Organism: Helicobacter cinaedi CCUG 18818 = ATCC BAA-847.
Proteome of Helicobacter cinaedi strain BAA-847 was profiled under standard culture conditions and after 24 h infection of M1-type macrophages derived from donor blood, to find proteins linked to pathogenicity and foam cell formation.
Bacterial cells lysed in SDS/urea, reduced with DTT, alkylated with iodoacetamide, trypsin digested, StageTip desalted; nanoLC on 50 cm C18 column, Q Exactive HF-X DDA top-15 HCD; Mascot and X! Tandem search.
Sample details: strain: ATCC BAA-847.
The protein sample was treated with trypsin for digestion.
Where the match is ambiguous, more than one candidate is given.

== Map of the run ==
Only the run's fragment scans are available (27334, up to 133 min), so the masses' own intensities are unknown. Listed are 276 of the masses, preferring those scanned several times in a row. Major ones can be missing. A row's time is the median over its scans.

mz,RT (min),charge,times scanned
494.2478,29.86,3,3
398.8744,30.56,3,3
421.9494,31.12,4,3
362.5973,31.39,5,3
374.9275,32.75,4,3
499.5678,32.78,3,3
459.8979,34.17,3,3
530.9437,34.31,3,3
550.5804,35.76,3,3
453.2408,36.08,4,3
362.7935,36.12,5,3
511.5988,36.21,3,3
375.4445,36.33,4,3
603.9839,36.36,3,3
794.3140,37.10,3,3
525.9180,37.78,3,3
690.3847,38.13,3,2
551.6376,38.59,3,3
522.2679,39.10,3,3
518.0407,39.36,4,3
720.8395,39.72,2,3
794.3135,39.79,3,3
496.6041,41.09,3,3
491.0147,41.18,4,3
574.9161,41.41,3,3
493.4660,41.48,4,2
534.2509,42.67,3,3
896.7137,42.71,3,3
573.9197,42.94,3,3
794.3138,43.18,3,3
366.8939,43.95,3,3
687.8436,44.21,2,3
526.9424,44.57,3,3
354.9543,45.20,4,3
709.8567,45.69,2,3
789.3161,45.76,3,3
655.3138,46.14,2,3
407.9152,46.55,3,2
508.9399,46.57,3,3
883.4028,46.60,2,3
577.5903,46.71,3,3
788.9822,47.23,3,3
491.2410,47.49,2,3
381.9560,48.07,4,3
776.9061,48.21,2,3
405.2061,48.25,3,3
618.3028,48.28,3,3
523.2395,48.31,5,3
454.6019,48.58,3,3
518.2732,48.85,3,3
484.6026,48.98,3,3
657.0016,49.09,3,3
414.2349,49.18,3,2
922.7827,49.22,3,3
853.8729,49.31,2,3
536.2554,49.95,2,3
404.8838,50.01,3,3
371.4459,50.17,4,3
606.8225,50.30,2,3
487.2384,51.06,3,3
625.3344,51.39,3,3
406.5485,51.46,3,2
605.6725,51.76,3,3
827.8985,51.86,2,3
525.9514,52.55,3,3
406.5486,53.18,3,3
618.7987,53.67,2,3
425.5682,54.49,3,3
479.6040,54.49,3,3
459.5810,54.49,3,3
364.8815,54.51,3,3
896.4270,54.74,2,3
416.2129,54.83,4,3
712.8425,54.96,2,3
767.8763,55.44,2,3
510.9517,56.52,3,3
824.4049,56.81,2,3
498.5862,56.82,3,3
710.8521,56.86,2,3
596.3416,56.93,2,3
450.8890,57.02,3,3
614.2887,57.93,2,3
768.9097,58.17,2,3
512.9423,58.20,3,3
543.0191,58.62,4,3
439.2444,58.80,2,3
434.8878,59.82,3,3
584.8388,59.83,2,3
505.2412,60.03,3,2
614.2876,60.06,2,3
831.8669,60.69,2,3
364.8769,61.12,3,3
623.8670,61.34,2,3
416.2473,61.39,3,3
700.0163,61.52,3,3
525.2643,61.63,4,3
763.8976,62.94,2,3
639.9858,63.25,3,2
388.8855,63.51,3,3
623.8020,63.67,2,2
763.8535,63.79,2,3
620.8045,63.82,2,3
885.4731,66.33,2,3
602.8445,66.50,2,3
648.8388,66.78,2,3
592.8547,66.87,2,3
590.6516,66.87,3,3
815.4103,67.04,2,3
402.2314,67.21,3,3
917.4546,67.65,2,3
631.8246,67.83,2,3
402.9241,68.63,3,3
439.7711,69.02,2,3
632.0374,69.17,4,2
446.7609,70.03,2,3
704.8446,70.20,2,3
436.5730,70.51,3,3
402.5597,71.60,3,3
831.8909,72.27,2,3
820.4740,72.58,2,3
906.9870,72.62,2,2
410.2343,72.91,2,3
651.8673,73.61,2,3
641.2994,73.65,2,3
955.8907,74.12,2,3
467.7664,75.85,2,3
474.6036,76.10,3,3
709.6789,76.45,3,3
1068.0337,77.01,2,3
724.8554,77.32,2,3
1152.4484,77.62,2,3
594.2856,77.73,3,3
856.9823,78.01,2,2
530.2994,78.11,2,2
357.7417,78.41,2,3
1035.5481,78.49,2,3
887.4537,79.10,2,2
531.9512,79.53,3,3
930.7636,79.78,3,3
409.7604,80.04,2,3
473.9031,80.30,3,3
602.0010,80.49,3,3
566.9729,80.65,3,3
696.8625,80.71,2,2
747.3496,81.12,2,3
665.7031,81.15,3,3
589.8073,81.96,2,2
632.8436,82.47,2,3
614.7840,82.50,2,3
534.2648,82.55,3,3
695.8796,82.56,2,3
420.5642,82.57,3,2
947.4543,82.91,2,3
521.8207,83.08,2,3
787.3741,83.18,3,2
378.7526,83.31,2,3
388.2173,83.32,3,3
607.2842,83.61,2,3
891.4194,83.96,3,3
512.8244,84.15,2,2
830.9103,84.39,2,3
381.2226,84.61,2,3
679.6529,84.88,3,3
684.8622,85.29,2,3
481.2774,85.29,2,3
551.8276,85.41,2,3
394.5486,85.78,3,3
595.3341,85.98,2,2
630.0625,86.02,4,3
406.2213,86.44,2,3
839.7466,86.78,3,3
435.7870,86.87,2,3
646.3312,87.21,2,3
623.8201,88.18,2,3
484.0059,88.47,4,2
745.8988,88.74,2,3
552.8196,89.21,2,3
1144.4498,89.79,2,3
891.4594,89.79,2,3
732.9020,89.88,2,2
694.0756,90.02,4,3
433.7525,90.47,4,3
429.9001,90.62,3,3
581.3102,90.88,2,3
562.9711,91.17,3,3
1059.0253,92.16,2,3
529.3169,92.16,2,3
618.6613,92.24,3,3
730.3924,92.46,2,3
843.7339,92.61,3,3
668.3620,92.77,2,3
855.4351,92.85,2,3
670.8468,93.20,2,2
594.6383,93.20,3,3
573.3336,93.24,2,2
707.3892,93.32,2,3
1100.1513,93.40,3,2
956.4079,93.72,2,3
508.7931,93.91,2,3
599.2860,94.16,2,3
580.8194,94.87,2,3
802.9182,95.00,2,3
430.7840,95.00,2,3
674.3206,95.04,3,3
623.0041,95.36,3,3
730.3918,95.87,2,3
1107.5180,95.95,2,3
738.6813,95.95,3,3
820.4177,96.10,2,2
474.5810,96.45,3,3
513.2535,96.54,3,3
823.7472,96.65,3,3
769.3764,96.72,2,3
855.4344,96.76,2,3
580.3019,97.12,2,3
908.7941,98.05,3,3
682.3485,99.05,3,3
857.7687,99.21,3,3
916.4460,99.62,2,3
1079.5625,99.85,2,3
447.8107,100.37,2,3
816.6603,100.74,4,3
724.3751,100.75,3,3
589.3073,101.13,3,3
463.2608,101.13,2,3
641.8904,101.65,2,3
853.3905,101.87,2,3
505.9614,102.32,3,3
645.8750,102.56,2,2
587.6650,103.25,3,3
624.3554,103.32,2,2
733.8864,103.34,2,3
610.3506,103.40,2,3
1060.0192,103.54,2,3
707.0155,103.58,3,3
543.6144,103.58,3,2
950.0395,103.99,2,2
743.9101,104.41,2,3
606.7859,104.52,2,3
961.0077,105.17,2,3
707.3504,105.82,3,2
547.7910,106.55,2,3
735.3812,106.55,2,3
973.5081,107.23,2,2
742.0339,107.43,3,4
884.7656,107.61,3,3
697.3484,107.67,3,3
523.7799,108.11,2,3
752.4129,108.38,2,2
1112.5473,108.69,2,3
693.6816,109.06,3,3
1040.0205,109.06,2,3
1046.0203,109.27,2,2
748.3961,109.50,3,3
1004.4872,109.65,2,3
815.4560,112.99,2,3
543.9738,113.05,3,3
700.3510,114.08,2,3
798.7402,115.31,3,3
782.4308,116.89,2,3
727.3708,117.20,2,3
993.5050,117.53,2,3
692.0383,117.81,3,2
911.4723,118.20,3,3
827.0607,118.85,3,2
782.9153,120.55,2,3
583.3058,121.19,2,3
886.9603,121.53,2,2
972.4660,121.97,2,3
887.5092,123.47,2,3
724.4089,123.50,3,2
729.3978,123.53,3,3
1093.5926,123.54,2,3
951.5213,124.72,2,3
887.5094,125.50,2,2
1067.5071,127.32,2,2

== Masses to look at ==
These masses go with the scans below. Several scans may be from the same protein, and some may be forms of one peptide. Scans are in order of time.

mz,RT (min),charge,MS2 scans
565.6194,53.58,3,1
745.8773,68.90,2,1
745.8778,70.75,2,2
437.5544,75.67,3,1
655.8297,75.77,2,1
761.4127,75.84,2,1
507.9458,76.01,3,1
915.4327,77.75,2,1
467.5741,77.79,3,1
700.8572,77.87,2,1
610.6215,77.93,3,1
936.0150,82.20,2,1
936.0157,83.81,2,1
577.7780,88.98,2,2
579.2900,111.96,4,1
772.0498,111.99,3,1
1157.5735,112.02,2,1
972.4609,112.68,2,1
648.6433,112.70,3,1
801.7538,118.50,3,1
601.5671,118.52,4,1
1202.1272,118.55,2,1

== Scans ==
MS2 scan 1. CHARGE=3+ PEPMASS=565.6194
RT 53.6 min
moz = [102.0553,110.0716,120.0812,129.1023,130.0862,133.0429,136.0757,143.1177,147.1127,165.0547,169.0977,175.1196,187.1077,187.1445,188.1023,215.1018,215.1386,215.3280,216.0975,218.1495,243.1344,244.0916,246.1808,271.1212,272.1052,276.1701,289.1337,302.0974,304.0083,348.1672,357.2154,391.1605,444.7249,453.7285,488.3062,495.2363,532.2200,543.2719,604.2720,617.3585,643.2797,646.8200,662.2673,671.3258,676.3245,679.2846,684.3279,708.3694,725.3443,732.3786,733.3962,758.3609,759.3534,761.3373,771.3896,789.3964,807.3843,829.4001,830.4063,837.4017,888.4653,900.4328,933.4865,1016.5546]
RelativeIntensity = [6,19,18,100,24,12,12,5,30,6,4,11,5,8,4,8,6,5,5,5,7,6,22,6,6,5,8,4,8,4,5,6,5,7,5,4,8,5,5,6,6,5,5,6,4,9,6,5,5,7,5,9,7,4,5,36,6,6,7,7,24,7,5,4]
Ion assignments: 147.1127 y1+, 246.1808 y2+, 488.3062 y4+, 617.3585 y5+, 732.3786 y6+, 789.3964 y7+, 888.4653 y8+, 1016.5546 y9+, 289.1337 b2+, 532.2200 b4+, 679.2846 b5+, 807.3843 b6+, 453.7285 b7++, 604.2720 b10++, 725.3443 b12++, 129.1023 y1-H2O+, 130.0862 y1-NH3+, 357.2154 y3-H2O+, 771.3896 y7-H2O+, 271.1212 b2-H2O+, 272.1052 b2-NH3+, 662.2673 b5-NH3+, 444.7249 b7-H2O++, 133.0429 a1+, 215.1386 internal-EI-CO, 216.0975 internal-NE-CO, 243.1344 internal-EI, 244.0916 internal-NE, 276.1701 internal-FK, 302.0974 internal-GDE, 391.1605 internal-NEF, 102.0553 Imm-E, 120.0812 Imm-F
Ranking:
1. C[+57.0215]KNEFKVGDEIEVK - 99%

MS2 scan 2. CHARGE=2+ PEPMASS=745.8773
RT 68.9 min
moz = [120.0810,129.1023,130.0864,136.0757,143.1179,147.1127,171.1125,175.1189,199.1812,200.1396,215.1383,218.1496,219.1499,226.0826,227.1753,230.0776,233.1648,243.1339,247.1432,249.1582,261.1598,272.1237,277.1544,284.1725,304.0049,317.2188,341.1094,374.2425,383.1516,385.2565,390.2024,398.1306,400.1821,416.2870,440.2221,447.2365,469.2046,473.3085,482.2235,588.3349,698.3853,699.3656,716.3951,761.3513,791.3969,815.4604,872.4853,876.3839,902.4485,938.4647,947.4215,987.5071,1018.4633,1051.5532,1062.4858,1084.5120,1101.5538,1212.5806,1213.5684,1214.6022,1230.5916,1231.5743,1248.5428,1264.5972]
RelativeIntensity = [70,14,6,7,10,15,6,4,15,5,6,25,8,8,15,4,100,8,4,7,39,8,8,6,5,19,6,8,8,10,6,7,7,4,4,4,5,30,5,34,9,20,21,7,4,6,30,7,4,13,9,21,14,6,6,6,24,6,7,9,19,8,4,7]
Ion assignments: 147.1127 y1+, 218.1496 y2+, 317.2188 y3+, 416.2870 y4+, 473.3085 y5+, 588.3349 y6+, 716.3951 y7+, 815.4604 y8+, 872.4853 y9+, 987.5071 y10+, 1101.5538 y11+, 1230.5916 y12+, 261.1598 b2+, 390.2024 b3+, 129.1023 y1-H2O+, 130.0864 y1-NH3+, 200.1396 y2-H2O+, 699.3656 y7-NH3+, 1212.5806 y12-H2O+, 1213.5684 y12-NH3+, 233.1648 a2+, 143.1179 internal-VA-CO, 171.1125 internal-VA, 215.1383 internal-LE-CO, 230.0776 internal-ND, 243.1339 internal-LE, 272.1237 internal-DGV, 400.1821 internal-DGVQ, 120.0810 Imm-F
Ranking:
1. FLENDGVQN[+0.9840]GVVAK - 99%

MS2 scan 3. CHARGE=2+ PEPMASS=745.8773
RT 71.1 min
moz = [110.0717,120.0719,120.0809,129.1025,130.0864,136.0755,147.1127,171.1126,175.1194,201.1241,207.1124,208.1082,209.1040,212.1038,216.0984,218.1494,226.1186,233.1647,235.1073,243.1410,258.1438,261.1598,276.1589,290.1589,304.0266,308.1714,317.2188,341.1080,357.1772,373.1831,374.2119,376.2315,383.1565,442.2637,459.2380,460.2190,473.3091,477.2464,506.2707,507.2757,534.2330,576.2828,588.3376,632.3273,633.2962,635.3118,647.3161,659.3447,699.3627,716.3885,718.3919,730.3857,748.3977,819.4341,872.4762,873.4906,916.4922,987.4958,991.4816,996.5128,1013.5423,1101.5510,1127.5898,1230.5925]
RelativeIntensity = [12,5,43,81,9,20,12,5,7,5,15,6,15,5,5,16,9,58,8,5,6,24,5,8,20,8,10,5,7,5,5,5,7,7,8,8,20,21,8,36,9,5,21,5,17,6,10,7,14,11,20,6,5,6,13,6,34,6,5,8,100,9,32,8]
The same precursor as scan 2, but 2 min later. The peaks in common include that scan's y3+, y5+, y6+, y7+, y9+, y10+, y11+ and y12+.
Ion assignments: 147.1127 y1+, 218.1494 y2+, 317.2188 y3+, 473.3091 y5+, 588.3376 y6+, 716.3885 y7+, 872.4762 y9+, 987.4958 y10+, 1101.5510 y11+, 1230.5925 y12+, 261.1598 b2+, 129.1025 y1-H2O+, 130.0864 y1-NH3+, 201.1241 y2-NH3+, 699.3627 y7-NH3+, 233.1647 a2+, 357.1772 internal-LEN, 120.0809 Imm-F
Ranking:
1. FLENDGVQN[+0.9840]GVVAK - 99%

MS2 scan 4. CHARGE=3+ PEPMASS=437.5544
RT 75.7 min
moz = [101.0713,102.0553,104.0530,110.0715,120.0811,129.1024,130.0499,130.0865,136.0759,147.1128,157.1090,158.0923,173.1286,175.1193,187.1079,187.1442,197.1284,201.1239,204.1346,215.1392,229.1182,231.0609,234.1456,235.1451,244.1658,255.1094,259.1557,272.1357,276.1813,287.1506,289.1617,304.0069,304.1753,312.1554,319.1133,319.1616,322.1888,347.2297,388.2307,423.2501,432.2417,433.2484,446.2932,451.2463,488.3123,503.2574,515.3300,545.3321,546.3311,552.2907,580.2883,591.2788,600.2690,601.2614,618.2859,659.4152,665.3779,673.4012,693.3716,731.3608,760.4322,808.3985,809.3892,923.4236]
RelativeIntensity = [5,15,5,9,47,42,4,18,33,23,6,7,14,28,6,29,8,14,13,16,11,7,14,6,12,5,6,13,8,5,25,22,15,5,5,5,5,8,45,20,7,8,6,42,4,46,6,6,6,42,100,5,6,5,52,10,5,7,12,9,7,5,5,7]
Ion assignments: 175.1193 y1+, 289.1617 y2+, 388.2307 y3+, 503.2574 y4+, 618.2859 y5+, 731.3608 y6+, 304.1753 b2+, 451.2463 b3+, 580.2883 b4+, 693.3716 b5+, 808.3985 b6+, 923.4236 b7+, 157.1090 y1-H2O+, 158.0923 y1-NH3+, 272.1357 y2-NH3+, 600.2690 y5-H2O+, 601.2614 y5-NH3+, 287.1506 b2-NH3+, 276.1813 a2+, 423.2501 a3+, 552.2907 a4+, 665.3779 a5+, 201.1239 internal-LD-CO, 229.1182 internal-LD, 231.0609 internal-DD, 102.0553 Imm-E, 120.0811 Imm-F
Ranking:
1. RFFELDDVNR - 99%

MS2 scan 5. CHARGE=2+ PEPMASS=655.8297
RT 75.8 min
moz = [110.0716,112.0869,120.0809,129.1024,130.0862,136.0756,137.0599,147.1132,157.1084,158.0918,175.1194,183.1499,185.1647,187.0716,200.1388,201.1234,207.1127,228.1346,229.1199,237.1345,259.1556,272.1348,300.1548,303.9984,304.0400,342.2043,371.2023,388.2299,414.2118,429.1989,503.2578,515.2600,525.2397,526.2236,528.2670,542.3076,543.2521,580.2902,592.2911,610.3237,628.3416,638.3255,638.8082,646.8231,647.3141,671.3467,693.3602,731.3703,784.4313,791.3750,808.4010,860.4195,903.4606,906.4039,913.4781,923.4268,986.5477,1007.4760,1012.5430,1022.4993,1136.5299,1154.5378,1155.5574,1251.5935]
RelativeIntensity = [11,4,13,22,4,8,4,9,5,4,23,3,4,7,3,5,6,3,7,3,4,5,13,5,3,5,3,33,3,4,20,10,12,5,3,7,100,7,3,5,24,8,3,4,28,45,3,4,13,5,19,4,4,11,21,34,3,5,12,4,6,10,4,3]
The same neutral mass as scan 4, in a different charge state and at about the same time. Recurring here: scan 4's b4+, b5+, b6+, b7+, y1+, y3+, y4+ and y6+.
Ion assignments: 175.1194 y1+, 388.2299 y3+, 503.2578 y4+, 731.3703 y6+, 860.4195 y7+, 1007.4760 y8+, 1154.5378 y9+, 580.2902 b4+, 693.3602 b5+, 808.4010 b6+, 923.4268 b7+, 1022.4993 b8+, 1136.5299 b9+, 157.1084 y1-H2O+, 158.0918 y1-NH3+, 272.1348 y2-NH3+, 371.2023 y3-NH3+, 791.3750 b6-NH3+, 906.4039 b7-NH3+, 646.8231 precursor-H2O++, 647.3141 precursor-NH3++, 112.0869 Imm-R-NH3, 120.0809 Imm-F
Ranking:
1. RFFELDDVNR - 99%

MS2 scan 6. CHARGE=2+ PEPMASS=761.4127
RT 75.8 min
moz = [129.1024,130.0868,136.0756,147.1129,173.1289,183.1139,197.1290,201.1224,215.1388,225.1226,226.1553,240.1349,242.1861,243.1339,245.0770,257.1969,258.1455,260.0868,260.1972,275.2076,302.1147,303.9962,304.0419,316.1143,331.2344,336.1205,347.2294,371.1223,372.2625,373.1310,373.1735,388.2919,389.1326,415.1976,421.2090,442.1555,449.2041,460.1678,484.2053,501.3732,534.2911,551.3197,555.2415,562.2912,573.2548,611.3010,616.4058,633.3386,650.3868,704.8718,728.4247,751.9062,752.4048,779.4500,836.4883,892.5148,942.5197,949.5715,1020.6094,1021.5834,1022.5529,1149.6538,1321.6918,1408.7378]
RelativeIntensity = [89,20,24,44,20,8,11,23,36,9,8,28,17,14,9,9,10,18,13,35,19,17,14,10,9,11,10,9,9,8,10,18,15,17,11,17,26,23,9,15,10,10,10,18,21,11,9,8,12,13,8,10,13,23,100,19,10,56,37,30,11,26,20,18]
Ion assignments: 147.1129 y1+, 260.1972 y2+, 331.2344 y3+, 551.3197 y5+, 650.3868 y6+, 892.5148 y8+, 1149.6538 y10+, 243.1339 b2+, 129.1024 y1-H2O+, 130.0868 y1-NH3+, 242.1861 y2-H2O+, 534.2911 y5-NH3+, 225.1226 b2-H2O+, 611.3010 b5-H2O+, 215.1388 a2+, 751.9062 precursor-H2O++, 752.4048 precursor-NH3++, 449.2041 internal-EVGY, 136.0756 Imm-Y
Ranking:
1. EIEKELEVGYAIK picked at isotope +1 - 98%

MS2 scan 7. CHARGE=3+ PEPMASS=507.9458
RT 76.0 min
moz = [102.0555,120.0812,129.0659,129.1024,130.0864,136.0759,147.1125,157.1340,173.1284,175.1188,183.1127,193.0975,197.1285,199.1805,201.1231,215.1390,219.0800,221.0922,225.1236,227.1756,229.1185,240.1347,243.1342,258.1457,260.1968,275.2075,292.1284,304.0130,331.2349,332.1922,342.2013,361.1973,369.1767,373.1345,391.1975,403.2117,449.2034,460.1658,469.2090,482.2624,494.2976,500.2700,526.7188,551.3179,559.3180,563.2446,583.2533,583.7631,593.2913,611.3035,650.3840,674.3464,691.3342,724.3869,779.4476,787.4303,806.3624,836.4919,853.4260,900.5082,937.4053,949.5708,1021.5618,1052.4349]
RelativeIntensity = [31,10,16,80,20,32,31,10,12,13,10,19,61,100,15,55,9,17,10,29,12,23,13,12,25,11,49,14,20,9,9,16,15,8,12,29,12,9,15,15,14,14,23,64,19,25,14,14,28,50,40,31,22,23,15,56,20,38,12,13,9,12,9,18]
Ion assignments: 147.1125 y1+, 260.1968 y2+, 331.2349 y3+, 494.2976 y4+, 551.3179 y5+, 650.3840 y6+, 1021.5618 y9+, 243.1342 b2+, 500.2700 b4+, 129.1024 y1-H2O+, 130.0864 y1-NH3+, 225.1236 b2-H2O+, 482.2624 b4-H2O+, 611.3035 b5-H2O+, 724.3869 b6-H2O+, 853.4260 b7-H2O+, 102.0555 a1+, 215.1390 a2+, 292.1284 internal-GYA, 342.2013 internal-LEV, 391.1975 internal-VGYA, 449.2034 internal-EVGY, 136.0759 Imm-Y
Ranking:
1. EIEKELEVGYAIK picked at isotope +1 - 99%

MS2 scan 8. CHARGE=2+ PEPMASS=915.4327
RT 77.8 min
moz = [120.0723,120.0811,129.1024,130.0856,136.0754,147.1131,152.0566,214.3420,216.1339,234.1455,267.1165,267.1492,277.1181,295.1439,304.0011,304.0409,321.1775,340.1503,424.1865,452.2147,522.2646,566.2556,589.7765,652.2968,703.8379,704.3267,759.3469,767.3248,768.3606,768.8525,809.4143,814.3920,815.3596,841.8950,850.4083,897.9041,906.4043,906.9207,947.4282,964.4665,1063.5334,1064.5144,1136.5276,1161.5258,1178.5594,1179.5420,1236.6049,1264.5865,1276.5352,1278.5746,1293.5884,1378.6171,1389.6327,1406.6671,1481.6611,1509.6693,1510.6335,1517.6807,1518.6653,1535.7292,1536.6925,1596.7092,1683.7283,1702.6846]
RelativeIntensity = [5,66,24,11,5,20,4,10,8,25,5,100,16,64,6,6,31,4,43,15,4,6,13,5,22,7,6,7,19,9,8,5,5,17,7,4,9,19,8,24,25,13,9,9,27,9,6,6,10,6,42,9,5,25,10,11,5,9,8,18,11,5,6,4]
Ion assignments: 147.1131 y1+, 234.1455 y2+, 321.1775 y3+, 452.2147 y4+, 566.2556 y5+, 850.4083 y7+, 964.4665 y8+, 1063.5334 y9+, 1178.5594 y10+, 589.7765 y10++, 1293.5884 y11+, 1406.6671 y12+, 703.8379 y12++, 1535.7292 y13+, 768.3606 y13++, 841.8950 y14++, 295.1439 b2+, 424.1865 b3+, 652.2968 b5+, 767.3248 b6+, 1136.5276 b9+, 1264.5865 b10+, 1378.6171 b11+, 1509.6693 b12+, 1596.7092 b13+, 1683.7283 b14+, 129.1024 y1-H2O+, 130.0856 y1-NH3+, 216.1339 y2-H2O+, 947.4282 y8-NH3+, 1161.5258 y10-NH3+, 1276.5352 y11-NH3+, 1389.6327 y12-NH3+, 1517.6807 y13-H2O+, 1518.6653 y13-NH3+, 759.3469 y13-H2O++, 267.1492 a2+, 1236.6049 a10+, 906.9207 precursor-NH3++, 277.1181 internal-FE, 120.0811 Imm-F
Ranking:
1. FFELDDVNRQNMSSK - 99%

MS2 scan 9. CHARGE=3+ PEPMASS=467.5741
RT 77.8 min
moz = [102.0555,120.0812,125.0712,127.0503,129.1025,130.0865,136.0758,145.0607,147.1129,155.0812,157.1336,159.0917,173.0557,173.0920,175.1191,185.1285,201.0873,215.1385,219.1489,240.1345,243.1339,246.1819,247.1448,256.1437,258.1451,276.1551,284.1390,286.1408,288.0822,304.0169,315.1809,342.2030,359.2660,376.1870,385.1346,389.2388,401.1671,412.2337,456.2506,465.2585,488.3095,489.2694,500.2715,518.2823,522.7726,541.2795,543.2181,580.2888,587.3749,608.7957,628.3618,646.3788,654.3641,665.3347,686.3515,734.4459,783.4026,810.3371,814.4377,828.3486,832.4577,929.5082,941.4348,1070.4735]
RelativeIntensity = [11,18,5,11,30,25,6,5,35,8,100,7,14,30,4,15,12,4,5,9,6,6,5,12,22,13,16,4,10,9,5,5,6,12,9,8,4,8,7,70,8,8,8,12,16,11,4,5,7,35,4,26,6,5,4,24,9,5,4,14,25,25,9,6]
Ion assignments: 147.1129 y1+, 276.1551 y2+, 389.2388 y3+, 518.2823 y4+, 646.3788 y5+, 832.4577 y6+, 929.5082 y7+, 465.2585 y7++, 522.7726 y8++, 580.2888 y9++, 608.7957 y10++, 665.3347 y11++, 185.1285 b2+, 129.1025 y1-H2O+, 130.0865 y1-NH3+, 258.1451 y2-H2O+, 500.2715 y4-H2O+, 628.3618 y5-H2O+, 315.1809 y5-NH3++, 456.2506 y7-H2O++, 157.1336 a2+, 145.0607 internal-GD-CO, 173.0557 internal-GD, 215.1385 internal-EI-CO, 243.1339 internal-EI, 256.1437 internal-PW-CO, 284.1390 internal-PW, 286.1408 internal-LGD, 288.0822 internal-GDD, 385.1346 internal-GDDP, 401.1671 internal-LGDD, 412.2337 internal-PWK, 541.2795 internal-PWKE, 654.3641 internal-PWKEI, 783.4026 internal-PWKEIE, 102.0555 Imm-E, 159.0917 Imm-W
Ranking:
1. ALGDDPWKEIEK - 99%
Another precursor seems to contribute: AEFVELVK, 2+, precursor 467.77. Ions: 201.0873 b2+, 246.1819 y2+, 359.2660 y3+, 488.3095 y4+, 587.3749 y5+, 734.4459 y6+

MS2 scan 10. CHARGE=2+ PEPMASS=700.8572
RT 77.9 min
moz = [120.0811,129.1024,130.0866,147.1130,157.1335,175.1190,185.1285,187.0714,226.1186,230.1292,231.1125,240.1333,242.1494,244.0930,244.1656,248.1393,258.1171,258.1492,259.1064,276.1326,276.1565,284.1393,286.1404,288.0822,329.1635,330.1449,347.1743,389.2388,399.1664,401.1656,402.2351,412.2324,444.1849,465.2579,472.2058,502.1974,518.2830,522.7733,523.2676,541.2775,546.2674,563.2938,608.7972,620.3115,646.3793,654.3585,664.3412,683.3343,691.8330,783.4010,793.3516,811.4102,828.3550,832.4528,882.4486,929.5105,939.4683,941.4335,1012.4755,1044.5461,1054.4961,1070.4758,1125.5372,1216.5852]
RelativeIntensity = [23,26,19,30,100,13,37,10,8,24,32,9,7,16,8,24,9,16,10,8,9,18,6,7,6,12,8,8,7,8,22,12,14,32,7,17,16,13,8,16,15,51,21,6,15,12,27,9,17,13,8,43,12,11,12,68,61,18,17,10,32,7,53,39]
Same neutral mass as scan 9, in a different charge state and at about the same time. The peaks in common include that scan's y3+, y4+, y5+, y6+, y7+, y7++, y8++ and y10++.
Ion assignments: 147.1130 y1+, 276.1565 y2+, 389.2388 y3+, 518.2830 y4+, 646.3793 y5+, 832.4528 y6+, 929.5105 y7+, 465.2579 y7++, 1044.5461 y8+, 522.7733 y8++, 1216.5852 y10+, 608.7972 y10++, 185.1285 b2+, 242.1494 b3+, 472.2058 b5+, 1012.4755 b9+, 129.1024 y1-H2O+, 130.0866 y1-NH3+, 258.1492 y2-H2O+, 157.1335 a2+, 284.1393 internal-PW, 286.1404 internal-LGD, 288.0822 internal-GDD, 399.1664 internal-DPW, 401.1656 internal-LGDD, 412.2324 internal-PWK, 541.2775 internal-PWKE, 654.3585 internal-PWKEI, 783.4010 internal-PWKEIE
Ranking:
1. ALGDDPWKEIEK - 99%
Another precursor seems to contribute: QFADGAFTPQYR, 2+, precursor 700.83. Ions: 175.1190 y1+, 276.1326 b2+, 347.1743 b3+, 563.2938 y4+, 664.3412 y5+, 811.4102 y6+, 882.4486 y7+, 939.4683 y8+, 1054.4961 y9+, 1125.5372 y10+

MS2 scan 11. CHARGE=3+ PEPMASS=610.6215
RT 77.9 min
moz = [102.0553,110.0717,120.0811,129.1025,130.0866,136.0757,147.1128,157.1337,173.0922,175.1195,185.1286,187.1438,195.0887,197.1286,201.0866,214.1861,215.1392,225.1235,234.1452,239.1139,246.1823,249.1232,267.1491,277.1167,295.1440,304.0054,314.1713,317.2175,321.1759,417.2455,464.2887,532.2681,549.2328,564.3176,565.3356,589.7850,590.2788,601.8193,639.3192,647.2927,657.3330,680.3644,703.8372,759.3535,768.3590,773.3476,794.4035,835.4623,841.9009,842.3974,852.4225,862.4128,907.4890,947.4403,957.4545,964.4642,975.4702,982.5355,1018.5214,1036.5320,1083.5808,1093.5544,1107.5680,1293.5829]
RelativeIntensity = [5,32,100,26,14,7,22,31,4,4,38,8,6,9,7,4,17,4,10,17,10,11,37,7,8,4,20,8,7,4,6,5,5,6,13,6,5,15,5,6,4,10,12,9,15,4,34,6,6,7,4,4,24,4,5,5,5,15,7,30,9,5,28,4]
Same neutral mass as scan 8, at another charge and at about the same time. Recurring here: scan 8's y2+, y3+, y8+, y10++, y11+, y12++, y13++ and y14++.
Ion assignments: 147.1128 y1+, 234.1452 y2+, 321.1759 y3+, 964.4642 y8+, 532.2681 y9++, 589.7850 y10++, 1293.5829 y11+, 647.2927 y11++, 703.8372 y12++, 768.3590 y13++, 841.9009 y14++, 295.1440 b2+, 129.1025 y1-H2O+, 130.0866 y1-NH3+, 549.2328 y5-NH3+, 947.4403 y8-NH3+, 759.3535 y13-H2O++, 267.1491 a2+, 102.0553 Imm-E, 120.0811 Imm-F, 842.3974 y14++ isotope
Ranking:
1. FFELDDVNRQNMSSK - 99%
Another precursor seems to contribute: IAEINDTFAVK, 2+, precursor 610.83. Ions: 185.1286 b2+, 246.1823 y2+, 314.1713 b3+, 317.2175 y3+, 464.2887 y4+, 565.3356 y5+, 680.3644 y6+, 794.4035 y7+, 907.4890 y8+, 1036.5320 y9+, 1107.5680 y10+

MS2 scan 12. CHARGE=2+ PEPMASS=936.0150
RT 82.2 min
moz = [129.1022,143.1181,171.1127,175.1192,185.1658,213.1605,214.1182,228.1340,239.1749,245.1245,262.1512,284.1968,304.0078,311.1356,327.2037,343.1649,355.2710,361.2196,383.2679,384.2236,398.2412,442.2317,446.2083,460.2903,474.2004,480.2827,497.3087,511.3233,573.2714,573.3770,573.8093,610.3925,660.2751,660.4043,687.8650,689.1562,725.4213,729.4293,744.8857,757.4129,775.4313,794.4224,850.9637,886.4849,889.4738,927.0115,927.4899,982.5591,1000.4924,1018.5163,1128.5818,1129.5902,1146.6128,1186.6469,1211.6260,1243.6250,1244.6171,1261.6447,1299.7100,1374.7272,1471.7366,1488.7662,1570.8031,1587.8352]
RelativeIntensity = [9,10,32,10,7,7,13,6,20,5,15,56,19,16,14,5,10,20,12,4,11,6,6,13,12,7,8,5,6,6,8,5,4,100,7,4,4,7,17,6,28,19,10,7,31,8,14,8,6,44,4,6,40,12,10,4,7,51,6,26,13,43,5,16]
Ion assignments: 175.1192 y1+, 262.1512 y2+, 361.2196 y3+, 460.2903 y4+, 573.3770 y5+, 660.4043 y6+, 775.4313 y7+, 889.4738 y8+, 1018.5163 y9+, 1146.6128 y10+, 573.8093 y10++, 1261.6447 y11+, 1374.7272 y12+, 687.8650 y12++, 1488.7662 y13+, 744.8857 y13++, 1587.8352 y14+, 794.4224 y14++, 850.9637 y15++, 886.4849 y16++, 171.1127 b2+, 284.1968 b3+, 383.2679 b4+, 497.3087 b5+, 610.3925 b6+, 725.4213 b7+, 982.5591 b9+, 1211.6260 b11+, 245.1245 y2-NH3+, 1129.5902 y10-NH3+, 1243.6250 y11-H2O+, 1244.6171 y11-NH3+, 1471.7366 y13-NH3+, 1570.8031 y14-NH3+, 480.2827 b5-NH3+, 143.1181 a2+, 355.2710 a4+, 927.0115 precursor-H2O++, 185.1658 internal-IV-CO, 213.1605 internal-IV, 214.1182 internal-VN, 228.1340 internal-NL, 327.2037 internal-IVN, 398.2412 internal-AIVN, 442.2317 internal-VNLD
Ranking:
1. VAIVNLDKENN[+0.9840]SIVVSR - 99%

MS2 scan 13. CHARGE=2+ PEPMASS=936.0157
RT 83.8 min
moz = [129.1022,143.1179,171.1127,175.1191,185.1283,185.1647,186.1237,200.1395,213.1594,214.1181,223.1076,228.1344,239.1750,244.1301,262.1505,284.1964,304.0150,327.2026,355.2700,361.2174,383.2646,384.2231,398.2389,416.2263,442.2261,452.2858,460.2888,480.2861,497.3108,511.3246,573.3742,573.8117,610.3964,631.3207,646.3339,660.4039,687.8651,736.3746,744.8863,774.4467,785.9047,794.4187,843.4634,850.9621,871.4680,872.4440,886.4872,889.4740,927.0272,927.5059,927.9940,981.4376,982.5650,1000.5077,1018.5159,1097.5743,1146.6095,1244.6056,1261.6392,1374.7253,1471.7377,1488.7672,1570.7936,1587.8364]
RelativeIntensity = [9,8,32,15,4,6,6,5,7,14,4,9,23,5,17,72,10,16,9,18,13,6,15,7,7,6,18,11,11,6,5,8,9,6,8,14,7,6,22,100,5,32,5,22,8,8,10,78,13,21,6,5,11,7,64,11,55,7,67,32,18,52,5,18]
Same precursor as scan 12, but 2 min later. A modification may sit on another residue here, which would move the fragments between the two sites. Shared peaks include scan 12's y12+, y12++, y13+, y13++, y14+, y14++, y15++ and y16++.
Ion assignments: 175.1191 y1+, 262.1505 y2+, 361.2174 y3+, 460.2888 y4+, 573.3742 y5+, 660.4039 y6+, 774.4467 y7+, 889.4740 y8+, 1018.5159 y9+, 1146.6095 y10+, 573.8117 y10++, 1261.6392 y11+, 631.3207 y11++, 1374.7253 y12+, 687.8651 y12++, 1488.7672 y13+, 744.8863 y13++, 1587.8364 y14+, 794.4187 y14++, 850.9621 y15++, 886.4872 y16++, 171.1127 b2+, 284.1964 b3+, 383.2646 b4+, 497.3108 b5+, 610.3964 b6+, 982.5650 b9+, 1097.5743 b10+, 871.4680 y8-H2O+, 872.4440 y8-NH3+, 1000.5077 y9-H2O+, 1244.6056 y11-NH3+, 1471.7377 y13-NH3+, 736.3746 y13-NH3++, 1570.7936 y14-NH3+, 785.9047 y14-NH3++, 480.2861 b5-NH3+, 143.1179 a2+, 355.2700 a4+, 927.5059 precursor-NH3++, 185.1283 internal-AI, 185.1647 internal-IV-CO, 186.1237 internal-VN-CO, 200.1395 internal-NL-CO, 213.1594 internal-IV, 214.1181 internal-VN, 228.1344 internal-NL, 244.1301 internal-DK, 327.2026 internal-IVN, 398.2389 internal-AIVN, 442.2261 internal-VNLD
Ranking:
1. VAIVNLDKEN[+0.9840]NSIVVSR - 98%

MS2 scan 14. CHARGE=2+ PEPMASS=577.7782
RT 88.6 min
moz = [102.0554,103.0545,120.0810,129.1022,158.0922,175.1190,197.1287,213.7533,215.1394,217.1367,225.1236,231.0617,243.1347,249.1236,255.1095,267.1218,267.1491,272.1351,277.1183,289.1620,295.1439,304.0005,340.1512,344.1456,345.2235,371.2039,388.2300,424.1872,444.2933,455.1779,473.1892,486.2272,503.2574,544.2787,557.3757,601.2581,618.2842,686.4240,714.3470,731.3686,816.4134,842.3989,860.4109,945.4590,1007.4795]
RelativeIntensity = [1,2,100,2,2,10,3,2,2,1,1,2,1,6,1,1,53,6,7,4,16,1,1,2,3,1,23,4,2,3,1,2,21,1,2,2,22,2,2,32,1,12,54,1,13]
Compared with scan 4, this peptide measures about 156.10 Da lighter. Shared peaks include scan 4's y1+, y2+, y3+, y4+, y5+ and y6+. Shifted by that mass: that scan's b3+ to 295.1439 (b2+ here), b4+ to 424.1872 (b3+ here).
Ion assignments: 175.1190 y1+, 289.1620 y2+, 388.2300 y3+, 503.2574 y4+, 618.2842 y5+, 731.3686 y6+, 860.4109 y7+, 1007.4795 y8+, 295.1439 b2+, 424.1872 b3+, 158.0922 y1-NH3+, 272.1351 y2-NH3+, 371.2039 y3-NH3+, 486.2272 y4-NH3+, 601.2581 y5-NH3+, 714.3470 y6-NH3+, 842.3989 y7-H2O+, 267.1491 a2+, 215.1394 internal-EL-CO, 225.1236 internal-EL-H2O, 231.0617 internal-DD, 243.1347 internal-EL, 249.1236 internal-FE-CO, 277.1183 internal-FE, 344.1456 internal-LDD, 473.1892 internal-ELDD, 102.0554 Imm-E, 120.0810 Imm-F
Ranking:
1. FFELDDVNR - 99%

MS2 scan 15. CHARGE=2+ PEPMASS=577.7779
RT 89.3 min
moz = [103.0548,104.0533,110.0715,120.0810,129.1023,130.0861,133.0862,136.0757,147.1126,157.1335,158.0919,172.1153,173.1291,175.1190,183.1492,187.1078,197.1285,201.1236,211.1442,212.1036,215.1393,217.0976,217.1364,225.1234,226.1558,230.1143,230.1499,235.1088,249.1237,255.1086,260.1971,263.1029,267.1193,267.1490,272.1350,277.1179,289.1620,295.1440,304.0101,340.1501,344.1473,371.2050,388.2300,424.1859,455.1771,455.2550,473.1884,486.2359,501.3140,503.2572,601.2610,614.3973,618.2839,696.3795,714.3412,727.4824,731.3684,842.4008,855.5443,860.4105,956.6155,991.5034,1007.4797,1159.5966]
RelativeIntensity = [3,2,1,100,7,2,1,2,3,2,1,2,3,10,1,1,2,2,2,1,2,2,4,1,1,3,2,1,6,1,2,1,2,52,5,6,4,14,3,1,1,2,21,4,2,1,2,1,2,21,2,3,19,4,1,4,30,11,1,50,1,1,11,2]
The same precursor as scan 14. Recurring here: that scan's y1+, y2+, y3+, y4+, y5+, y6+, y7+ and y8+.
Ion assignments: 175.1190 y1+, 289.1620 y2+, 388.2300 y3+, 503.2572 y4+, 618.2839 y5+, 731.3684 y6+, 860.4105 y7+, 1007.4797 y8+, 295.1440 b2+, 424.1859 b3+, 158.0919 y1-NH3+, 272.1350 y2-NH3+, 371.2050 y3-NH3+, 486.2359 y4-NH3+, 601.2610 y5-NH3+, 714.3412 y6-NH3+, 842.4008 y7-H2O+, 267.1490 a2+, 249.1237 internal-FE-CO, 277.1179 internal-FE, 344.1473 internal-LDD, 473.1884 internal-ELDD, 120.0810 Imm-F
Ranking:
1. FFELDDVNR - 99%

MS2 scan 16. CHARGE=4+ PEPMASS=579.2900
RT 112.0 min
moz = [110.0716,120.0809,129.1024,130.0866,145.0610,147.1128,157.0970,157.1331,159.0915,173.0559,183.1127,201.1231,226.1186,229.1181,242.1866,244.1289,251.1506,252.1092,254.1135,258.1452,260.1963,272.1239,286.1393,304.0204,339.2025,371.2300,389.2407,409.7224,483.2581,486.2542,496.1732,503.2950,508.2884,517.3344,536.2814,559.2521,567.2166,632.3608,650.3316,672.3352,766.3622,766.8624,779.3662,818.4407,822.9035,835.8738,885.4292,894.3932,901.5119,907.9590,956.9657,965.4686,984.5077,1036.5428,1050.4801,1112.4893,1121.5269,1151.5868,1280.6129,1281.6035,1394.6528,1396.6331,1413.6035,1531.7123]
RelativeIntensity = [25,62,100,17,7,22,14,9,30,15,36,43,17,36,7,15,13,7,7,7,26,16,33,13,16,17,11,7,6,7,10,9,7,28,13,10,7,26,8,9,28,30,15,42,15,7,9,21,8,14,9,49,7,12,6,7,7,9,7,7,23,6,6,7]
Ion assignments: 147.1128 y1+, 260.1963 y2+, 389.2407 y3+, 517.3344 y4+, 632.3608 y5+, 818.4407 y6+, 409.7224 y6++, 483.2581 y7++, 1036.5428 y8+, 1280.6129 y10+, 1394.6528 y11+, 1531.7123 y12+, 766.3622 y12++, 822.9035 y13++, 907.9590 y15++, 965.4686 y16++, 229.1181 b2+, 286.1393 b3+, 129.1024 y1-H2O+, 130.0866 y1-NH3+, 242.1866 y2-H2O+, 371.2300 y3-H2O+, 201.1231 a2+, 258.1452 a3+, 145.0610 internal-DG-CO, 157.0970 internal-GV, 173.0559 internal-DG, 244.1289 internal-DK, 251.1506 internal-LH, 252.1092 internal-HN, 272.1239 internal-DGV, 486.2542 internal-DKEL, 559.2521 internal-WDKE, 110.0716 Imm-H, 120.0809 Imm-F, 159.0915 Imm-W, 766.8624 y12++ isotope
Ranking:
1. LDGVDGLLHNEDAFWDKELK - 99%

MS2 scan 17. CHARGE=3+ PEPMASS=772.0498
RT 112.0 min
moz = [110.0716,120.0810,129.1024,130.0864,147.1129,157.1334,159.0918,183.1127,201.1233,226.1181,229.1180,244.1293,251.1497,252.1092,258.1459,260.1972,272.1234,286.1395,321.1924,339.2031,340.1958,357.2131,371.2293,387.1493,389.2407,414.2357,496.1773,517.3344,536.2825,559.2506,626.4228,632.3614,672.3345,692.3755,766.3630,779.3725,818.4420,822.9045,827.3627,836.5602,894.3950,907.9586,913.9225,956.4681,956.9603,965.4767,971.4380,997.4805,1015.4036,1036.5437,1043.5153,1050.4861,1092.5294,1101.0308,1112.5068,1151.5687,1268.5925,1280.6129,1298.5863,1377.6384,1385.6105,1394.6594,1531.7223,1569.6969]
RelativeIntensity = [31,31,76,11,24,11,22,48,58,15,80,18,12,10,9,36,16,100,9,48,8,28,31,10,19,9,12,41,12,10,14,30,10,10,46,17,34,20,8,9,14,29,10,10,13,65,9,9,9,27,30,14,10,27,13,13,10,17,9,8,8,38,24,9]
Same neutral mass as scan 16, in a different charge state and at about the same time. Shared peaks include that scan's y8+, y10+, y11+, y12+, y12++, y13++, y15++ and y16++.
Ion assignments: 147.1129 y1+, 260.1972 y2+, 389.2407 y3+, 517.3344 y4+, 632.3614 y5+, 818.4420 y6+, 1036.5437 y8+, 1151.5687 y9+, 1280.6129 y10+, 1394.6594 y11+, 1531.7223 y12+, 766.3630 y12++, 822.9045 y13++, 907.9586 y15++, 965.4767 y16++, 1043.5153 y18++, 1101.0308 y19++, 229.1180 b2+, 286.1395 b3+, 129.1024 y1-H2O+, 130.0864 y1-NH3+, 371.2293 y3-H2O+, 1377.6384 y11-NH3+, 956.4681 y16-H2O++, 956.9603 y16-NH3++, 201.1233 a2+, 258.1459 a3+, 244.1293 internal-DK, 251.1497 internal-LH, 252.1092 internal-HN, 272.1234 internal-DGV, 387.1493 internal-DGVD, 496.1773 internal-HNED, 559.2506 internal-WDKE, 110.0716 Imm-H, 120.0810 Imm-F, 159.0918 Imm-W
Ranking:
1. LDGVDGLLHNEDAFWDKELK - 99%

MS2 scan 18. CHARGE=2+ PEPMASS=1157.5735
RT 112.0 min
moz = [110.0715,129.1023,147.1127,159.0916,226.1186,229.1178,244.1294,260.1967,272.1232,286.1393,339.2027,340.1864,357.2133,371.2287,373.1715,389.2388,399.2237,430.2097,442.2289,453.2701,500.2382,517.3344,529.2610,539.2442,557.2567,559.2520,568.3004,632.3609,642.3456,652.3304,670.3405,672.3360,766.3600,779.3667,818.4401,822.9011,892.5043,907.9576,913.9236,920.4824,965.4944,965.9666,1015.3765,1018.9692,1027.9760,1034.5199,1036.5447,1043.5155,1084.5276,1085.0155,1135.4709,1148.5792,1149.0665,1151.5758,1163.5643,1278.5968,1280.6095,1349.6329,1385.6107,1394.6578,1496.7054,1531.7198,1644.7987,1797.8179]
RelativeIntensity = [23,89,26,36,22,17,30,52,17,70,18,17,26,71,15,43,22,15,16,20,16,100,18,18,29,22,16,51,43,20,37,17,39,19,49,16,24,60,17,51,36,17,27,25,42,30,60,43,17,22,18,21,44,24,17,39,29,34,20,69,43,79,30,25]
The same neutral mass as scan 16, at another charge and at about the same time. Recurring here: scan 16's y6+, y8+, y10+, y11+, y12+, y12++, y13++ and y15++.
Ion assignments: 147.1127 y1+, 260.1967 y2+, 389.2388 y3+, 517.3344 y4+, 632.3609 y5+, 818.4401 y6+, 1036.5447 y8+, 1151.5758 y9+, 1280.6095 y10+, 1394.6578 y11+, 1531.7198 y12+, 766.3600 y12++, 1644.7987 y13+, 822.9011 y13++, 907.9576 y15++, 1043.5155 y18++, 229.1178 b2+, 286.1393 b3+, 500.2382 b5+, 557.2567 b6+, 670.3405 b7+, 920.4824 b9+, 1034.5199 b10+, 1163.5643 b11+, 1278.5968 b12+, 1349.6329 b13+, 1496.7054 b14+, 1797.8179 b16+, 1027.9760 b18++, 1084.5276 b19++, 129.1023 y1-H2O+, 371.2287 y3-H2O+, 539.2442 b6-H2O+, 652.3304 b7-H2O+, 1018.9692 b18-H2O++, 529.2610 a6+, 642.3456 a7+, 1149.0665 precursor-NH3++, 244.1294 internal-DK, 272.1232 internal-DGV, 373.1715 internal-DKE, 399.2237 internal-DGLL, 430.2097 internal-WDK, 559.2520 internal-WDKE, 110.0715 Imm-H, 159.0916 Imm-W
Ranking:
1. LDGVDGLLHNEDAFWDKELK - 99%

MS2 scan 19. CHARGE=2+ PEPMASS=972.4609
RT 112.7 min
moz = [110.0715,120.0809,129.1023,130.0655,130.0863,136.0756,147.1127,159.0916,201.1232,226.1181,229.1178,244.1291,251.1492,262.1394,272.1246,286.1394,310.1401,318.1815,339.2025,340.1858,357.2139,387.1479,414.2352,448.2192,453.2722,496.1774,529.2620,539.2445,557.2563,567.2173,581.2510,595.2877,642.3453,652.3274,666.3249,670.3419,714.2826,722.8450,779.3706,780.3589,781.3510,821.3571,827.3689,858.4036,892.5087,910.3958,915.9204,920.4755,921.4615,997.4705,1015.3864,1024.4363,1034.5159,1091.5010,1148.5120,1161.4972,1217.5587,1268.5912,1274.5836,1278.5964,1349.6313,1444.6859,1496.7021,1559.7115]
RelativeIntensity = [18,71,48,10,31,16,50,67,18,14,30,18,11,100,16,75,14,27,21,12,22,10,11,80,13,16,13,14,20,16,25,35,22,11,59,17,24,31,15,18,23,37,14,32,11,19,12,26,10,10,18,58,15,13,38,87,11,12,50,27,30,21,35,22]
Against scan 17, the neutral mass is about 370.22 Da lighter. Recurring here: scan 17's b2+, b3+ and y1+. Moved by the same mass: that scan's y5+ to 262.1394 (y2+ here), y6+ to 448.2192 (y3+ here), y8+ to 666.3249 (y5+ here), y9+ to 781.3510 (y6+ here), y10+ to 910.3958 (y7+ here).
Ion assignments: 147.1127 y1+, 262.1394 y2+, 448.2192 y3+, 595.2877 y4+, 666.3249 y5+, 781.3510 y6+, 910.3958 y7+, 1024.4363 y8+, 1161.4972 y9+, 581.2510 y9++, 1274.5836 y10+, 1444.6859 y12+, 722.8450 y12++, 1559.7115 y13+, 780.3589 y13++, 858.4036 y15++, 915.9204 y16++, 229.1178 b2+, 286.1394 b3+, 557.2563 b6+, 670.3419 b7+, 920.4755 b9+, 1278.5964 b12+, 1349.6313 b13+, 1496.7021 b14+, 129.1023 y1-H2O+, 130.0863 y1-NH3+, 244.1291 y2-H2O+, 539.2445 b6-H2O+, 652.3274 b7-H2O+, 201.1232 a2+, 529.2620 a6+, 642.3453 a7+, 251.1492 internal-LH, 272.1246 internal-DGV, 387.1479 internal-DGVD, 496.1774 internal-HNED, 110.0715 Imm-H, 120.0809 Imm-F, 159.0916 Imm-W
Ranking:
1. LDGVDGLLHNEDAFWDK - 99%

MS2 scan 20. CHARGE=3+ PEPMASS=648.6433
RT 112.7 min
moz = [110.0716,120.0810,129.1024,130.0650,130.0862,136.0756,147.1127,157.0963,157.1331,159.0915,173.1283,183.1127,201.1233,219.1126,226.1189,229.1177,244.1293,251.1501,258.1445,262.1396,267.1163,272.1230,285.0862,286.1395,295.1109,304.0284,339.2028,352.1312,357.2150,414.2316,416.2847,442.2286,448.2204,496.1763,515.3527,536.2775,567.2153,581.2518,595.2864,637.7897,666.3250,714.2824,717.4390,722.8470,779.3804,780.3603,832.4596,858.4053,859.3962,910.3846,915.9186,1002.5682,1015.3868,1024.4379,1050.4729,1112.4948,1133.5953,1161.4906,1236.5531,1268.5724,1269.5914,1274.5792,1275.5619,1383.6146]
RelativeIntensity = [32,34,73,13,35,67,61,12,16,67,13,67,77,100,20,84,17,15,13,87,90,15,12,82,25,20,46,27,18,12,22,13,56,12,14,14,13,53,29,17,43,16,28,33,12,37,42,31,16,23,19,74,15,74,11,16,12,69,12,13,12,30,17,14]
The same neutral mass as scan 19, in a different charge state and at about the same time. Shared peaks include that scan's y8+, y9+, y9++, y10+, y12++, y13++, y15++ and y16++.
Ion assignments: 147.1127 y1+, 262.1396 y2+, 448.2204 y3+, 595.2864 y4+, 666.3250 y5+, 1024.4379 y8+, 1161.4906 y9+, 581.2518 y9++, 1274.5792 y10+, 637.7897 y10++, 722.8470 y12++, 780.3603 y13++, 858.4053 y15++, 915.9186 y16++, 229.1177 b2+, 286.1395 b3+, 129.1024 y1-H2O+, 130.0862 y1-NH3+, 244.1293 y2-H2O+, 201.1233 a2+, 258.1445 a3+, 157.0963 internal-GV, 219.1126 internal-AF, 251.1501 internal-LH, 272.1230 internal-DGV, 496.1763 internal-HNED, 110.0716 Imm-H, 120.0810 Imm-F, 159.0915 Imm-W
Ranking:
1. LDGVDGLLHNEDAFWDK - 99%

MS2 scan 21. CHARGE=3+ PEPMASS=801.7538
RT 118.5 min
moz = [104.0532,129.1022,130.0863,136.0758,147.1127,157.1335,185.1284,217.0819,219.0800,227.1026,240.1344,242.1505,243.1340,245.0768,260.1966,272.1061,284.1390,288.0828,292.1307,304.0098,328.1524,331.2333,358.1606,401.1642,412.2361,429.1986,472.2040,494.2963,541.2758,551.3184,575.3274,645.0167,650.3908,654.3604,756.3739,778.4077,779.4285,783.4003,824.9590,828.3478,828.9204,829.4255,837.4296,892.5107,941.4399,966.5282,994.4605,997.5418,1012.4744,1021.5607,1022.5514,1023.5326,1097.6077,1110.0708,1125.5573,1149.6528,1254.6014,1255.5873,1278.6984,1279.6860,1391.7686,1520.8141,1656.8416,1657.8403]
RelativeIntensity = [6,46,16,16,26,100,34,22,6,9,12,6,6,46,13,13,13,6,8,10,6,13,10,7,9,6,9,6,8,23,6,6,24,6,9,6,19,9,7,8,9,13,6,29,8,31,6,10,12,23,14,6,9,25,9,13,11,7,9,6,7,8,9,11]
Compared with scan 9, this peptide measures about 1002.54 Da heavier. Shared peaks include scan 9's b2+ and y1+. Moved by the same mass, divided by the ion's charge: that scan's y2+ to 1278.6984 (y11+ here), y3+ to 1391.7686 (y12+ here), y4+ to 1520.8141 (y13+ here), y7++ to 966.5282 (y16++ here), y10++ to 1110.0708 (y19++ here).
Ion assignments: 147.1127 y1+, 260.1966 y2+, 331.2333 y3+, 494.2963 y4+, 551.3184 y5+, 650.3908 y6+, 779.4285 y7+, 892.5107 y8+, 1021.5607 y9+, 1149.6528 y10+, 575.3274 y10++, 1278.6984 y11+, 1391.7686 y12+, 1520.8141 y13+, 824.9590 y14++, 966.5282 y16++, 1110.0708 y19++, 185.1284 b2+, 242.1505 b3+, 472.2040 b5+, 1012.4744 b9+, 1125.5573 b10+, 1254.6014 b11+, 756.3739 b13++, 129.1022 y1-H2O+, 130.0863 y1-NH3+, 994.4605 b9-H2O+, 157.1335 a2+, 243.1340 internal-EI, 284.1390 internal-PW, 288.0828 internal-GDD, 292.1307 internal-GYA, 401.1642 internal-LGDD, 412.2361 internal-PWK, 541.2758 internal-PWKE, 654.3604 internal-PWKEI, 783.4003 internal-PWKEIE, 136.0758 Imm-Y
Ranking:
1. ALGDDPWKEIEKELEVGYAIK - 99%

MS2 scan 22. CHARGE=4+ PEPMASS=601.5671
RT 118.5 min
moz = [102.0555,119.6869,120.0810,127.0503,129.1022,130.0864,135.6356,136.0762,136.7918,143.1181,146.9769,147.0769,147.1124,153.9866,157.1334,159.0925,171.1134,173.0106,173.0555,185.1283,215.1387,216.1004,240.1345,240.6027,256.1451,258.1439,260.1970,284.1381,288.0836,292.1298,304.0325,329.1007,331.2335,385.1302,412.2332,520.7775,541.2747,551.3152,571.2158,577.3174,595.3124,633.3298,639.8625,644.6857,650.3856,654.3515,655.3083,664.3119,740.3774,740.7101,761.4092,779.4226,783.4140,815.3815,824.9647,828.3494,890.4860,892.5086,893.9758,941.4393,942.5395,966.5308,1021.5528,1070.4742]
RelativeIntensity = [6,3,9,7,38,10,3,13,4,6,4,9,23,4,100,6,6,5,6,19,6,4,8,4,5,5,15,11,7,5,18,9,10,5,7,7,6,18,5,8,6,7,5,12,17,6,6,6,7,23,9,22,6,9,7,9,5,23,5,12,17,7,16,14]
Same neutral mass as scan 21, at another charge and at about the same time. The peaks in common include that scan's y3+, y5+, y6+, y7+, y8+, y9+, y14++ and y16++.
Ion assignments: 147.1124 y1+, 260.1970 y2+, 331.2335 y3+, 551.3152 y5+, 650.3856 y6+, 779.4226 y7+, 892.5086 y8+, 1021.5528 y9+, 824.9647 y14++, 966.5308 y16++, 644.6857 y16+++, 740.3774 y19+++, 185.1283 b2+, 129.1022 y1-H2O+, 130.0864 y1-NH3+, 761.4092 y7-H2O+, 157.1334 a2+, 143.1181 internal-LG-CO, 171.1134 internal-LG, 173.0555 internal-GD, 240.1345 internal-KE-H2O, 256.1451 internal-PW-CO, 258.1439 internal-KE, 284.1381 internal-PW, 288.0836 internal-GDD, 292.1298 internal-GYA, 412.2332 internal-PWK, 541.2747 internal-PWKE, 102.0555 Imm-E, 136.0762 Imm-Y, 159.0925 Imm-W
Ranking:
1. ALGDDPWKEIEKELEVGYAIK - 99%

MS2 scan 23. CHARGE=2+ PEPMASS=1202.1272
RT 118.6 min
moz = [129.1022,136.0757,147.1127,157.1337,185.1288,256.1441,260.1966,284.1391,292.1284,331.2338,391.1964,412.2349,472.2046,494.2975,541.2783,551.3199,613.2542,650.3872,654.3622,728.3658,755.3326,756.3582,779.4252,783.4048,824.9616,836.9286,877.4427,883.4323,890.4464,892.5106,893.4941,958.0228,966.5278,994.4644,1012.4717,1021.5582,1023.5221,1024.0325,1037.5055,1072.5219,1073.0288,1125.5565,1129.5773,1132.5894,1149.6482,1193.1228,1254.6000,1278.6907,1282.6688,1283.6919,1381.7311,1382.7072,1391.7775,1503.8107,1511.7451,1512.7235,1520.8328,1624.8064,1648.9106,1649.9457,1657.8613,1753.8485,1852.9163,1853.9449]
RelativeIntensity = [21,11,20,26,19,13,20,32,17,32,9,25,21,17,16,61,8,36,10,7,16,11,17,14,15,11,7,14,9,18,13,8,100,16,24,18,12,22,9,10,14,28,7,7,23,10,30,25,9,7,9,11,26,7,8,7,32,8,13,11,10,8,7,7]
Same neutral mass as scan 21, at another charge and at about the same time. Recurring here: that scan's y8+, y9+, y10+, y11+, y12+, y13+, y14++ and y16++.
Ion assignments: 147.1127 y1+, 260.1966 y2+, 331.2338 y3+, 494.2975 y4+, 551.3199 y5+, 650.3872 y6+, 779.4252 y7+, 892.5106 y8+, 1021.5582 y9+, 1149.6482 y10+, 1278.6907 y11+, 1391.7775 y12+, 1520.8328 y13+, 1648.9106 y14+, 824.9616 y14++, 966.5278 y16++, 1024.0325 y17++, 185.1288 b2+, 472.2046 b5+, 755.3326 b7+, 883.4323 b8+, 1012.4717 b9+, 1125.5565 b10+, 1254.6000 b11+, 1382.7072 b12+, 1511.7451 b13+, 1624.8064 b14+, 1753.8485 b15+, 877.4427 b15++, 1852.9163 b16+, 1072.5219 b19++, 129.1022 y1-H2O+, 1503.8107 y13-NH3+, 958.0228 y16-NH3++, 1073.0288 y18-NH3++, 994.4644 b9-H2O+, 157.1337 a2+, 1193.1228 precursor-H2O++, 256.1441 internal-PW-CO, 284.1391 internal-PW, 292.1284 internal-GYA, 391.1964 internal-VGYA, 412.2349 internal-PWK, 541.2783 internal-PWKE, 654.3622 internal-PWKEI, 783.4048 internal-PWKEIE, 136.0757 Imm-Y
Ranking:
1. ALGDDPWKEIEKELEVGYAIK - 99%

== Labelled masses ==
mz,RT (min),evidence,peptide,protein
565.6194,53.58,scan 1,C[+57.0215]KNEFKVGDEIEVK,rpsA
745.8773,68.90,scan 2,FLENDGVQN[+0.9840]GVVAK,rpsA
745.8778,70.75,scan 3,FLENDGVQN[+0.9840]GVVAK,rpsA
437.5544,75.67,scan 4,RFFELDDVNR,rpsA
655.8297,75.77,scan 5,RFFELDDVNR,rpsA
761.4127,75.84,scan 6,EIEKELEVGYAIK picked at isotope +1,rpsA
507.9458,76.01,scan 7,EIEKELEVGYAIK picked at isotope +1,rpsA
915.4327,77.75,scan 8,FFELDDVNRQNMSSK,rpsA
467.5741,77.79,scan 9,ALGDDPWKEIEK,rpsA
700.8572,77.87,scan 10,ALGDDPWKEIEK,rpsA
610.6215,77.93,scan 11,FFELDDVNRQNMSSK,rpsA
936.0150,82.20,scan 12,VAIVNLDKENN[+0.9840]SIVVSR,rpsA
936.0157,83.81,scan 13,VAIVNLDKEN[+0.9840]NSIVVSR,rpsA
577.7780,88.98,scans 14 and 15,FFELDDVNR,rpsA
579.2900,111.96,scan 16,LDGVDGLLHNEDAFWDKELK,rpsA
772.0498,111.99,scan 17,LDGVDGLLHNEDAFWDKELK,rpsA
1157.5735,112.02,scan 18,LDGVDGLLHNEDAFWDKELK,rpsA
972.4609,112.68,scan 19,LDGVDGLLHNEDAFWDK,rpsA
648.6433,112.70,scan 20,LDGVDGLLHNEDAFWDK,rpsA
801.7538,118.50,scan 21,ALGDDPWKEIEKELEVGYAIK,rpsA
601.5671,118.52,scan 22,ALGDDPWKEIEKELEVGYAIK,rpsA
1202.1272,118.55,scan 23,ALGDDPWKEIEKELEVGYAIK,rpsA

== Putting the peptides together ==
- Scans 1, 2, 3, 4, 5, 6, 7, 8, 9, 10, 11, 12, 13, 14, 15, 16, 17, 18, 19, 20, 21, 22 and 23: 11 peptides of Ribosomal protein S1 (rpsA, A0AAI8MLW1). These scans cover residues 161-177, 179-208, 268-288 and 390-423 of its 550 residues.